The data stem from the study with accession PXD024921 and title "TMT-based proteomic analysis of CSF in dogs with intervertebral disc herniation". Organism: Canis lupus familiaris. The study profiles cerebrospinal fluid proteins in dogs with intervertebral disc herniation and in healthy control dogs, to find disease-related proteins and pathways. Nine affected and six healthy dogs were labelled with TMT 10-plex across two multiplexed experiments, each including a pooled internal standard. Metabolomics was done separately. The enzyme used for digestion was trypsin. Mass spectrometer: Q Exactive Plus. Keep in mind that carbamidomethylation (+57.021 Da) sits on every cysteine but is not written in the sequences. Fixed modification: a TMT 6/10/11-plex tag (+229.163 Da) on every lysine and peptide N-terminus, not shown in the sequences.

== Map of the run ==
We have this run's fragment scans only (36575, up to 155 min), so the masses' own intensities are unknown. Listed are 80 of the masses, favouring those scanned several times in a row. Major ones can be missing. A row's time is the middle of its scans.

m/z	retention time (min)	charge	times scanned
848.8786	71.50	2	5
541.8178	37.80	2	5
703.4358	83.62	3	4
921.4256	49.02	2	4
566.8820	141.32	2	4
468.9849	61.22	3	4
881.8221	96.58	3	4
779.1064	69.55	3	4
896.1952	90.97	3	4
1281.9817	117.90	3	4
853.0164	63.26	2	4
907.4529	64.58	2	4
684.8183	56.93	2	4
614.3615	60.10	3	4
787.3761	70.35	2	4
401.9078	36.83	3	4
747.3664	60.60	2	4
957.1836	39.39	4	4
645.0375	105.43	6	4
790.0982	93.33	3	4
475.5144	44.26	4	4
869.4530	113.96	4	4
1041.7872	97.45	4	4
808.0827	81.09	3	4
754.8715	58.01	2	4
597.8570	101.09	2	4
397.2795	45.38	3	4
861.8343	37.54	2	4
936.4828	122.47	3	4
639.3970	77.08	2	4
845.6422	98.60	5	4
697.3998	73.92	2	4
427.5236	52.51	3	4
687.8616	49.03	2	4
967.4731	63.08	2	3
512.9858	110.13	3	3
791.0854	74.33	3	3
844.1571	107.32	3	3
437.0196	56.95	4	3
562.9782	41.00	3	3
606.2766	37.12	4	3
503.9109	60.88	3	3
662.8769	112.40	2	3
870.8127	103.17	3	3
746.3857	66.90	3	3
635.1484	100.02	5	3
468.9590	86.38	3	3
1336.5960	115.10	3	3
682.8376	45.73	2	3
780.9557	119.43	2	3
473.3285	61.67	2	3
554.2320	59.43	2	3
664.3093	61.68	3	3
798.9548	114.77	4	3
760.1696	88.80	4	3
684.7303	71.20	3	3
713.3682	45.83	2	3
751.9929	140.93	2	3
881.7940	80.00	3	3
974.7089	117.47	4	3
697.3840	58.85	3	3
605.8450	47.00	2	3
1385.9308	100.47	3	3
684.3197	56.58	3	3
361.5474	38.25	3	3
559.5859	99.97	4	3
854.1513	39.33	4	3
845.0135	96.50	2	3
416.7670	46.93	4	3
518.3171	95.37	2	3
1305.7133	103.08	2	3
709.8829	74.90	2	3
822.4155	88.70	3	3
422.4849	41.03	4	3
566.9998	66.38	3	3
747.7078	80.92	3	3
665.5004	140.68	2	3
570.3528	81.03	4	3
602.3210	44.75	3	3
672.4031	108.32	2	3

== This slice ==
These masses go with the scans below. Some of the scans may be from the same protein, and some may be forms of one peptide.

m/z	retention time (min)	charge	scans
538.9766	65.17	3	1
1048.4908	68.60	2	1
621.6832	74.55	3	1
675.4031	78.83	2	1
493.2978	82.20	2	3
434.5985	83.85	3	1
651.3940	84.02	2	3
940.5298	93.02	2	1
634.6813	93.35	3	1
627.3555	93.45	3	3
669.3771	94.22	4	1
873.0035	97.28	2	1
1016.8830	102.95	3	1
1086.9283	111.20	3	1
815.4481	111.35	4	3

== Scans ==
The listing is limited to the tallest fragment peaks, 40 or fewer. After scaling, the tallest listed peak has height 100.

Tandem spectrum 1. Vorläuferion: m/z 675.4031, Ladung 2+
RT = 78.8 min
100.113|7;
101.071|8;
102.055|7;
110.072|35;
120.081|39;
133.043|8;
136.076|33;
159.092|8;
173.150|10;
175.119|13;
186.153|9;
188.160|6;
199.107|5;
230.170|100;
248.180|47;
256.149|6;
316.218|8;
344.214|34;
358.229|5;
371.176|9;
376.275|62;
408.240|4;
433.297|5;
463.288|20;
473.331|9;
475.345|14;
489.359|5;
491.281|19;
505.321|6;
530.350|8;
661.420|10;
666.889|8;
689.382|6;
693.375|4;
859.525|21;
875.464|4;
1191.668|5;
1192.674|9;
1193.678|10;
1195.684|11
Putative peptide: NFPTWVK, very high
Protein: Angiotensinogen (AGT, A0A8C0NFU3)
Ions assigned:
| m/z | ion |
|---|---|
| 120.081 | immonium F |
| 159.092 | immonium W |
| 230.170 | tag ion |
| 316.218 | a1 |
| 344.214 | b1 |
| 376.275 | y1 |
| 463.288 | a2 |
| 475.345 | y2 |
| 491.281 | b2 |
| 661.420 | y3 |
| 666.889 | p-NH3++ |
| 689.382 | b4 |
| 859.525 | y5 |
| 875.464 | b5 |

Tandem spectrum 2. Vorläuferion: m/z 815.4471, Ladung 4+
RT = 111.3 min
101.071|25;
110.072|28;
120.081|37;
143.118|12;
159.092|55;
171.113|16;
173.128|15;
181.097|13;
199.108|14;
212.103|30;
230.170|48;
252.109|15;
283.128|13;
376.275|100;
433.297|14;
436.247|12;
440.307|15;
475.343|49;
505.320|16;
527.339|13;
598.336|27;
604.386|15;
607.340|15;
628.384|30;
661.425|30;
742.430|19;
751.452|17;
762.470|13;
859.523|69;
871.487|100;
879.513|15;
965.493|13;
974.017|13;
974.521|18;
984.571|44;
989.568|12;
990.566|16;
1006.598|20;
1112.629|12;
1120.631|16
Compared with scan 1, this peptide measures about 1908.97 Da heavier. Recurring here: scan 1's y1, y2, y3 and y5.
Putative peptide: PLSTWGLQTVEALTFQHNFPTWVK, very high
Protein: Angiotensinogen (AGT, A0A8C0NFU3)
Ions assigned:
| m/z | ion |
|---|---|
| 101.071 | immonium Q |
| 110.072 | immonium H |
| 120.081 | immonium F |
| 143.118 | internal-GL-CO |
| 159.092 | immonium W |
| 171.113 | internal-GL |
| 181.097 | internal-PT-H2O |
| 199.108 | internal-PT |
| 230.170 | tag ion |
| 252.109 | internal-HN |
| 376.275 | y1 |
| 440.307 | b2 |
| 475.343 | y2 |
| 527.339 | b3 |
| 628.384 | b4 |
| 661.425 | y3 |
| 762.470 | y4 |
| 859.523 | y5 |
| 871.487 | b6 |
| 974.017 | y14++ |
| 974.521 | y14++ iso1 |
| 984.571 | b7 |
| 989.568 | y6-NH3 |
| 1006.598 | y6 |
| 1112.629 | b8 |
| 1120.631 | y7 |

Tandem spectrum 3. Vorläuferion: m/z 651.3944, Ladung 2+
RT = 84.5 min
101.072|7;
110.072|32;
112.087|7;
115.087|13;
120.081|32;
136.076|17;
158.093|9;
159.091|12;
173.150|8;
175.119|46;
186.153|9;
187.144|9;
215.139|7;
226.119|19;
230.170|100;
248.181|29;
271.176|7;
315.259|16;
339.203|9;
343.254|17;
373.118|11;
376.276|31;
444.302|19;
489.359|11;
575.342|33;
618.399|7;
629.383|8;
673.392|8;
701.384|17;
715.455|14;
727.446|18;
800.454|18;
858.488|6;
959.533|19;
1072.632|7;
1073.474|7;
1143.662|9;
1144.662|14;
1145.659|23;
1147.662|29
Putative peptide: LTMPQLTLR, very high
Protein: Angiotensinogen (AGT, A0A8C0NFU3)
Ions assigned:
| m/z | ion |
|---|---|
| 101.072 | immonium Q |
| 112.087 | immonium R-NH3 |
| 158.093 | y1-NH3 |
| 175.119 | y1 |
| 230.170 | tag ion |
| 271.176 | y2-NH3 |
| 315.259 | a1 |
| 339.203 | internal-PQL |
| 343.254 | b1 |
| 444.302 | b2 |
| 575.342 | b3 |
| 727.446 | y6 |
| 800.454 | b5 |
| 858.488 | y7 |
| 959.533 | y8 |

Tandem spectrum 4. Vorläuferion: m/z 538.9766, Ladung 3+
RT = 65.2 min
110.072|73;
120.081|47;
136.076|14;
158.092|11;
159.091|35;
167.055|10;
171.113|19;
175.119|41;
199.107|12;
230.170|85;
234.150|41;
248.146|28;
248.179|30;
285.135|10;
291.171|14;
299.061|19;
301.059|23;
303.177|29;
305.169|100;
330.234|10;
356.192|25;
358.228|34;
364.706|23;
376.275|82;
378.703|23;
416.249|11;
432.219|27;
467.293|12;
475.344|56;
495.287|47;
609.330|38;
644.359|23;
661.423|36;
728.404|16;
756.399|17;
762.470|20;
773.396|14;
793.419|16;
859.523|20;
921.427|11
Relative to scan 1, the neutral mass is about 265.12 Da heavier. Recurring here: scan 1's y1, y2, y3 and y5. Shifted by that mass: scan 1's b1 to 609.330 (b3 here), b2 to 756.399 (b4 here).
Putative peptide: QHNFPTWVK, very high
Protein: Angiotensinogen (AGT, A0A8C0NFU3)
Ions assigned:
| m/z | ion |
|---|---|
| 110.072 | immonium H |
| 120.081 | immonium F |
| 159.091 | immonium W |
| 171.113 | internal-PT-CO |
| 199.107 | internal-PT |
| 230.170 | tag ion |
| 248.146 | b2++ |
| 305.169 | b3++ |
| 330.234 | a1 |
| 358.228 | b1 |
| 376.275 | y1 |
| 378.703 | b4++ |
| 467.293 | a2 |
| 475.344 | y2 |
| 495.287 | b2 |
| 609.330 | b3 |
| 661.423 | y3 |
| 728.404 | a4 |
| 756.399 | b4 |
| 762.470 | y4 |
| 859.523 | y5 |

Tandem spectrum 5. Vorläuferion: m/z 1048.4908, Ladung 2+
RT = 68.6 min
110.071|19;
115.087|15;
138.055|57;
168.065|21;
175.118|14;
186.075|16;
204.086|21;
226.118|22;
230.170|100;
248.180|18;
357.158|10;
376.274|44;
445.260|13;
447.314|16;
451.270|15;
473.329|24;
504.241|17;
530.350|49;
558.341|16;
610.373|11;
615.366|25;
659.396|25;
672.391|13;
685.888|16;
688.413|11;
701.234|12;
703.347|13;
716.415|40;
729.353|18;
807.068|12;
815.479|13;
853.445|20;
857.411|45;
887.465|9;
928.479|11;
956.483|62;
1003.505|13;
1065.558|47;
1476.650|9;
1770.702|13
Putative peptide: no reliable match

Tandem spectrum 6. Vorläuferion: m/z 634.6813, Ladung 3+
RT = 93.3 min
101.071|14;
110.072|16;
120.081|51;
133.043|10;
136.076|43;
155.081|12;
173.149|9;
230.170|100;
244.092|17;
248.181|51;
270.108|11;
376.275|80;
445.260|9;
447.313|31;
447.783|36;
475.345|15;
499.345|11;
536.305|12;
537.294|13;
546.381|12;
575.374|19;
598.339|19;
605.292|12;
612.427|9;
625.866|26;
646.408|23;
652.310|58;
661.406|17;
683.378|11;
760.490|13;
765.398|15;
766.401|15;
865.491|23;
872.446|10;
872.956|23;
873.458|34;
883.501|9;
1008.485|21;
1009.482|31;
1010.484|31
Putative peptide: none found

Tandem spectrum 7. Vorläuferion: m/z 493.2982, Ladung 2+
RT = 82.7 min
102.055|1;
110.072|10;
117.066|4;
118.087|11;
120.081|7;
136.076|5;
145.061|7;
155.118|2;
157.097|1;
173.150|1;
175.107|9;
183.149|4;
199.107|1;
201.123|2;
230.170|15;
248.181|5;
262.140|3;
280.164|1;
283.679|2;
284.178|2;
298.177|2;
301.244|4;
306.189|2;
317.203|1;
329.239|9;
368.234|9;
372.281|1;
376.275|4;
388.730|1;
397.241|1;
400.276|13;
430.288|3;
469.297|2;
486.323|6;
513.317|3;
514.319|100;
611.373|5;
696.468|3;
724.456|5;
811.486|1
Putative peptide: VANPLSGV, very high
Protein: Angiotensinogen (AGT, A0A8C0NFU3)
Ions assigned:
| m/z | ion |
|---|---|
| 117.066 | internal-SG-CO |
| 118.087 | y1 |
| 145.061 | internal-SG |
| 157.097 | y2-H2O |
| 175.107 | y2 |
| 201.123 | internal-LS |
| 230.170 | tag ion |
| 262.140 | y3 |
| 280.164 | internal-PLS-H2O |
| 298.177 | internal-PLS |
| 301.244 | a1 |
| 329.239 | b1 |
| 372.281 | a2 |
| 400.276 | b2 |
| 486.323 | a3 |
| 514.319 | b3 |
| 611.373 | b4 |
| 724.456 | b5 |
| 811.486 | b6 |

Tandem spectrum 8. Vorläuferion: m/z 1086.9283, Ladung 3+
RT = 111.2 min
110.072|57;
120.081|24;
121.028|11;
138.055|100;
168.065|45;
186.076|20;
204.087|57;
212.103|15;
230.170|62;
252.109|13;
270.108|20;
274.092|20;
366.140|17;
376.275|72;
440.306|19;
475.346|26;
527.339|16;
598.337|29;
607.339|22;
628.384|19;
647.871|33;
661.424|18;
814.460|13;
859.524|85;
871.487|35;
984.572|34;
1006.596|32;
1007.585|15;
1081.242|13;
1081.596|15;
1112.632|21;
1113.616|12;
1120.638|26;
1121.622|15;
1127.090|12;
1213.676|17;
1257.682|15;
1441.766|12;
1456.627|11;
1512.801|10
The same neutral mass as scan 2, in a different charge state and at about the same time. The peaks in common include that scan's b7, b8, y1, y2, y3, y5, y6 and y7.
Putative peptide: PLSTWGLQTVEALTFQHNFPTWVK, very high
Protein: Angiotensinogen (AGT, A0A8C0NFU3)
Ions assigned:
| m/z | ion |
|---|---|
| 110.072 | immonium H |
| 120.081 | immonium F |
| 230.170 | tag ion |
| 252.109 | internal-HN |
| 376.275 | y1 |
| 440.306 | b2 |
| 475.346 | y2 |
| 527.339 | b3 |
| 628.384 | b4 |
| 661.424 | y3 |
| 814.460 | b5 |
| 859.524 | y5 |
| 871.487 | b6 |
| 984.572 | b7 |
| 1006.596 | y6 |
| 1081.242 | p-NH3+++ |
| 1112.632 | b8 |
| 1120.638 | y7 |
| 1127.090 | b18++ |
| 1213.676 | b9 |
| 1257.682 | y8 |
| 1441.766 | b11 |
| 1512.801 | b12 |

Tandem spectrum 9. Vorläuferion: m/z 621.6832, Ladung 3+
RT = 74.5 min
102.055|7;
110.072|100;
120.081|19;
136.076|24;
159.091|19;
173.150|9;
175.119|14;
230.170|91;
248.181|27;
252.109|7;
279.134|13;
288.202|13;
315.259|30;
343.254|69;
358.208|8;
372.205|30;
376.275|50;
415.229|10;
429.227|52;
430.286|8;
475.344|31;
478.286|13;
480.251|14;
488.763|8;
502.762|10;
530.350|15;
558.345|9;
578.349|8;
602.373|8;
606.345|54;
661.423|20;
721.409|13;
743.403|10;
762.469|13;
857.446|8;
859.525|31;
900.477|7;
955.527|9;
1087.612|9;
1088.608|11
Against scan 4, this peptide measures about 248.12 Da heavier. Recurring here: scan 4's y1, y2, y3, y4 and y5. Shifted by that mass, divided by the ion's charge: that scan's b1 to 606.345 (b3 here), b2 to 743.403 (b4 here), b2++ to 372.205 (b4++ here), b3 to 857.446 (b5 here), b3++ to 429.227 (b5++ here).
Putative peptide: TFQHNFPTWVK, very high
Protein: Angiotensinogen (AGT, A0A8C0NFU3)
Ions assigned:
| m/z | ion |
|---|---|
| 110.072 | immonium H |
| 120.081 | immonium F |
| 159.091 | immonium W |
| 230.170 | tag ion |
| 252.109 | internal-HN |
| 372.205 | b4++ |
| 376.275 | y1 |
| 429.227 | b5++ |
| 475.344 | y2 |
| 478.286 | b2 |
| 502.762 | b6++ |
| 578.349 | a3 |
| 606.345 | b3 |
| 661.423 | y3 |
| 743.403 | b4 |
| 762.469 | y4 |
| 857.446 | b5 |
| 859.525 | y5 |

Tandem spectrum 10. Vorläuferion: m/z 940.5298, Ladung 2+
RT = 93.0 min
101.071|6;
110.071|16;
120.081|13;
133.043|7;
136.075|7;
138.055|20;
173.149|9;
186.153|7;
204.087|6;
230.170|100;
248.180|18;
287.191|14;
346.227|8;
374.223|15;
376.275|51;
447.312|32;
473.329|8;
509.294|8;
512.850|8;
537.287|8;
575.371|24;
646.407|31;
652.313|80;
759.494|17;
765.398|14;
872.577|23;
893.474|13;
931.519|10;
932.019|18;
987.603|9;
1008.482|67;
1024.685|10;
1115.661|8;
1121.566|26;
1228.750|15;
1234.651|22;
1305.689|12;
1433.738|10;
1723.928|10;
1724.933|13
Putative peptide: GSYDLQDLLAQAK, very high
Protein: Angiotensinogen (AGT, A0A8C0NFU3)
Ions assigned:
| m/z | ion |
|---|---|
| 101.071 | immonium Q |
| 136.075 | immonium Y |
| 230.170 | tag ion |
| 287.191 | b1 |
| 346.227 | a2 |
| 374.223 | b2 |
| 376.275 | y1 |
| 447.312 | y2 |
| 509.294 | a3 |
| 537.287 | b3 |
| 575.371 | y3 |
| 646.407 | y4 |
| 652.313 | b4 |
| 759.494 | y5 |
| 765.398 | b5 |
| 872.577 | y6 |
| 931.519 | p-H2O++ |
| 932.019 | p-NH3++ |
| 987.603 | y7 |
| 1008.482 | b7 |
| 1115.661 | y8 |
| 1121.566 | b8 |
| 1228.750 | y9 |
| 1234.651 | b9 |
| 1305.689 | b10 |
| 1433.738 | b11 |

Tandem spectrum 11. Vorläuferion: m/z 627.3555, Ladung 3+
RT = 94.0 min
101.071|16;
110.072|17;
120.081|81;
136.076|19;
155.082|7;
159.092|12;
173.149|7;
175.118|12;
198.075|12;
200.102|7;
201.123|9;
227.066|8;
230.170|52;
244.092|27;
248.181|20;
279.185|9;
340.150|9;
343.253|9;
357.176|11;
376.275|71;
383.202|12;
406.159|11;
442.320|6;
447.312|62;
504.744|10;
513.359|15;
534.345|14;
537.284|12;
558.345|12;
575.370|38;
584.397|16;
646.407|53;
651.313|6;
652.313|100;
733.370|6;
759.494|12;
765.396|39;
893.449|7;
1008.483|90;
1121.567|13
Same neutral mass as scan 10, in a different charge state. Shared peaks include scan 10's b5, b7, b8, y1, y2, y3, y4 and y5.
Putative peptide: GSYDLQDLLAQAK, very high
Protein: Angiotensinogen (AGT, A0A8C0NFU3)
Ions assigned:
| m/z | ion |
|---|---|
| 101.071 | immonium Q |
| 136.076 | immonium Y |
| 200.102 | internal-AQ |
| 230.170 | tag ion |
| 244.092 | internal-QD |
| 357.176 | internal-DLQ |
| 376.275 | y1 |
| 447.312 | y2 |
| 537.284 | b3 |
| 575.370 | y3 |
| 646.407 | y4 |
| 652.313 | b4 |
| 759.494 | y5 |
| 765.396 | b5 |
| 893.449 | b6 |
| 1008.483 | b7 |
| 1121.567 | b8 |

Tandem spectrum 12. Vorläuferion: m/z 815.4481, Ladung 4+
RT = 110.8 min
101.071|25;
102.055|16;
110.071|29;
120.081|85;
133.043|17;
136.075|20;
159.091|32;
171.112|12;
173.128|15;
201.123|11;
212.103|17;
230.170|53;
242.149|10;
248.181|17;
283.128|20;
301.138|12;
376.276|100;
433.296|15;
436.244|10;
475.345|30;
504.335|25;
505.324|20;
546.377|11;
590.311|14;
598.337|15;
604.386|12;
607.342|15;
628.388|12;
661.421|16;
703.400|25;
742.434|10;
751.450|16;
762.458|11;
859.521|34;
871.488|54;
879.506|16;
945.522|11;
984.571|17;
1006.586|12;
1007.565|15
Same neutral mass as scan 8, at another charge and at about the same time. The peaks in common include scan 8's b4, b6, b7, y1, y2, y3, y5 and y6.
Putative peptide: PLSTWGLQTVEALTFQHNFPTWVK, high
Protein: Angiotensinogen (AGT, A0A8C0NFU3)
Ions assigned:
| m/z | ion |
|---|---|
| 101.071 | immonium Q |
| 102.055 | immonium E |
| 110.071 | immonium H |
| 120.081 | immonium F |
| 159.091 | immonium W |
| 171.112 | internal-GL |
| 173.128 | internal-LS-CO |
| 201.123 | internal-LS |
| 230.170 | tag ion |
| 242.149 | internal-LQ |
| 376.276 | y1 |
| 475.345 | y2 |
| 628.388 | b4 |
| 661.421 | y3 |
| 859.521 | y5 |
| 871.488 | b6 |
| 984.571 | b7 |
| 1006.586 | y6 |

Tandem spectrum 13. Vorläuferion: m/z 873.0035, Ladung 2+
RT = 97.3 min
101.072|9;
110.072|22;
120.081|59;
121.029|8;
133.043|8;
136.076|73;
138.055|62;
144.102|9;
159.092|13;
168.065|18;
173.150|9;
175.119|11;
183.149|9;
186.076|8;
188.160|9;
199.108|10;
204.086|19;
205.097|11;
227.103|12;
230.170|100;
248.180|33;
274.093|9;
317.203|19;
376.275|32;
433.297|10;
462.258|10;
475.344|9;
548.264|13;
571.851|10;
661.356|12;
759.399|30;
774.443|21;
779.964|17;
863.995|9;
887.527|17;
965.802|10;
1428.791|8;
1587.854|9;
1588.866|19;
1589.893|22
Putative peptide: SACLLLVRPLSTW, very high
Protein: Angiotensinogen (AGT, A0A8C0NFU3)
Ions assigned:
| m/z | ion |
|---|---|
| 133.043 | immonium C(cam) |
| 159.092 | immonium W |
| 205.097 | y1 |
| 230.170 | tag ion |
| 317.203 | b1 |
| 548.264 | b3 |
| 571.851 | b8++ |
| 661.356 | b4 |
| 774.443 | b5 |
| 863.995 | p-H2O++ |
| 887.527 | b6 |
| 1428.791 | y12 |

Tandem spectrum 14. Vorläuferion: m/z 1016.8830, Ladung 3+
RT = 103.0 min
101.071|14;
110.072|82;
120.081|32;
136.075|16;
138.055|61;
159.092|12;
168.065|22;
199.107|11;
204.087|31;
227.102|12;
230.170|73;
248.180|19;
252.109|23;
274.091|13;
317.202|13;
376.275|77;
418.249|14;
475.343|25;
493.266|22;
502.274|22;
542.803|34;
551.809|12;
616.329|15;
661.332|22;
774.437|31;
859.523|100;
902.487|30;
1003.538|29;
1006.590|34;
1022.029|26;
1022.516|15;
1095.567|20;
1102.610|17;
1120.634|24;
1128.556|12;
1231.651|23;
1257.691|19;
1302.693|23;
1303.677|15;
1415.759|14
Relative to scan 2, the neutral mass is about 210.13 Da lighter. Recurring here: that scan's y1, y2, y5, y6 and y7. Shifted by that mass: scan 2's b3 to 317.202 (b1 here), b4 to 418.249 (b2 here), b7 to 774.437 (b5 here), b8 to 902.487 (b6 here).
Putative peptide: STWGLQTVEALTFQHNFPTWVK, very high
Protein: Angiotensinogen (AGT, A0A8C0NFU3)
Ions assigned:
| m/z | ion |
|---|---|
| 101.071 | immonium Q |
| 110.072 | immonium H |
| 120.081 | immonium F |
| 159.092 | immonium W |
| 199.107 | internal-PT |
| 230.170 | tag ion |
| 252.109 | internal-HN |
| 317.202 | b1 |
| 376.275 | y1 |
| 418.249 | b2 |
| 475.343 | y2 |
| 774.437 | b5 |
| 859.523 | y5 |
| 902.487 | b6 |
| 1003.538 | b7 |
| 1006.590 | y6 |
| 1022.029 | b16++ |
| 1095.567 | b17++ |
| 1102.610 | b8 |
| 1120.634 | y7 |
| 1231.651 | b9 |
| 1257.691 | y8 |
| 1302.693 | b10 |
| 1415.759 | b11 |

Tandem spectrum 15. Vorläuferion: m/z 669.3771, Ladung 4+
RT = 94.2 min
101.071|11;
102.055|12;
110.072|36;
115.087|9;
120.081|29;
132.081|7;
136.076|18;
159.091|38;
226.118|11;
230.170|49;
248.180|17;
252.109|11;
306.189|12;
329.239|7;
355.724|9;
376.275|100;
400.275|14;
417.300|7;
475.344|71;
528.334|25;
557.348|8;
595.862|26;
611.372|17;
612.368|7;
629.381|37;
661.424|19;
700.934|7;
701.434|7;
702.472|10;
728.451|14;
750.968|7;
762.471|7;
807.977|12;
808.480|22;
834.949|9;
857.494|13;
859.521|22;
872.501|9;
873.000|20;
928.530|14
Compared with scan 14, this peptide measures about 374.15 Da lighter. Shared peaks include that scan's y1, y2 and y5. Moved by the same mass: that scan's b6 to 528.334 (b3 here), b7 to 629.381 (b4 here), b8 to 728.451 (b5 here), b9 to 857.494 (b6 here), b10 to 928.530 (b7 here).
Putative peptide: GLQTVEALTFQHNFPTWVK, very high
Protein: Angiotensinogen (AGT, A0A8C0NFU3)
Ions assigned:
| m/z | ion |
|---|---|
| 101.071 | immonium Q |
| 102.055 | immonium E |
| 110.072 | immonium H |
| 120.081 | immonium F |
| 159.091 | immonium W |
| 230.170 | tag ion |
| 252.109 | internal-HN |
| 376.275 | y1 |
| 400.275 | b2 |
| 475.344 | y2 |
| 528.334 | b3 |
| 611.372 | b4-H2O |
| 629.381 | b4 |
| 661.424 | y3 |
| 728.451 | b5 |
| 762.471 | y4 |
| 834.949 | b13++ |
| 857.494 | b6 |
| 859.521 | y5 |
| 928.530 | b7 |

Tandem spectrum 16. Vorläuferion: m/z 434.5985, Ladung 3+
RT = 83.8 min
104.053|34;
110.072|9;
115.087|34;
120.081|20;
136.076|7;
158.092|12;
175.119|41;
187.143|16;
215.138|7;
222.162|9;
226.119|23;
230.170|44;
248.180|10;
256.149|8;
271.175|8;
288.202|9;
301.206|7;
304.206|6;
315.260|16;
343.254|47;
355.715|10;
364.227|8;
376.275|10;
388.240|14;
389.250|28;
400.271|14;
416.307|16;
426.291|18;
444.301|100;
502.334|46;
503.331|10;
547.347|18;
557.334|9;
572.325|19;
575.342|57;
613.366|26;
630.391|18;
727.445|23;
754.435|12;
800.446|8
Same neutral mass as scan 3, at another charge. The peaks in common include scan 3's b1, b2, b3, b5, y1 and y6.
Putative peptide: LTMPQLTLR, very high
Protein: Angiotensinogen (AGT, A0A8C0NFU3)
Ions assigned:
| m/z | ion |
|---|---|
| 104.053 | immonium M |
| 158.092 | y1-NH3 |
| 175.119 | y1 |
| 187.143 | internal-LT-CO |
| 215.138 | internal-LT |
| 226.119 | internal-PQ |
| 230.170 | tag ion |
| 271.175 | y2-NH3 |
| 288.202 | y2 |
| 315.260 | a1 |
| 343.254 | b1 |
| 355.715 | y6-NH3++ |
| 364.227 | y6++ |
| 389.250 | y3 |
| 416.307 | a2 |
| 426.291 | b2-H2O |
| 444.301 | b2 |
| 502.334 | y4 |
| 547.347 | a3 |
| 557.334 | b3-H2O |
| 575.342 | b3 |
| 613.366 | y5-NH3 |
| 630.391 | y5 |
| 727.445 | y6 |
| 800.446 | b5 |

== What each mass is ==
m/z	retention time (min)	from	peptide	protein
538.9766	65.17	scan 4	QHNFPTWVK	AGT
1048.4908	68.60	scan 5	unassigned	-
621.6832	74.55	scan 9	TFQHNFPTWVK	AGT
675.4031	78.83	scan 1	NFPTWVK	AGT
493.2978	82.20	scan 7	VANPLSGV	AGT
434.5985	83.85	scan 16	LTMPQLTLR	AGT
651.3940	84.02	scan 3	LTMPQLTLR	AGT
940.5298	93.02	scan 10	GSYDLQDLLAQAK	AGT
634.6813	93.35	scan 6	unassigned	-
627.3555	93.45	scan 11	GSYDLQDLLAQAK	AGT
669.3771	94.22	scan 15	GLQTVEALTFQHNFPTWVK	AGT
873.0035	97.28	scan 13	SACLLLVRPLSTW	AGT
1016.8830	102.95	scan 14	STWGLQTVEALTFQHNFPTWVK	AGT
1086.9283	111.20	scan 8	PLSTWGLQTVEALTFQHNFPTWVK	AGT
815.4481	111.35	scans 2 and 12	PLSTWGLQTVEALTFQHNFPTWVK	AGT

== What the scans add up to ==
- Scans 1, 2, 3, 4, 7, 8, 9, 10, 11, 12, 13, 14, 15 and 16: 10 peptides of Angiotensinogen (AGT, A0A8C0NFU3). These scans cover residues 392-423, 432-453 and 532-539 of its 539 residues.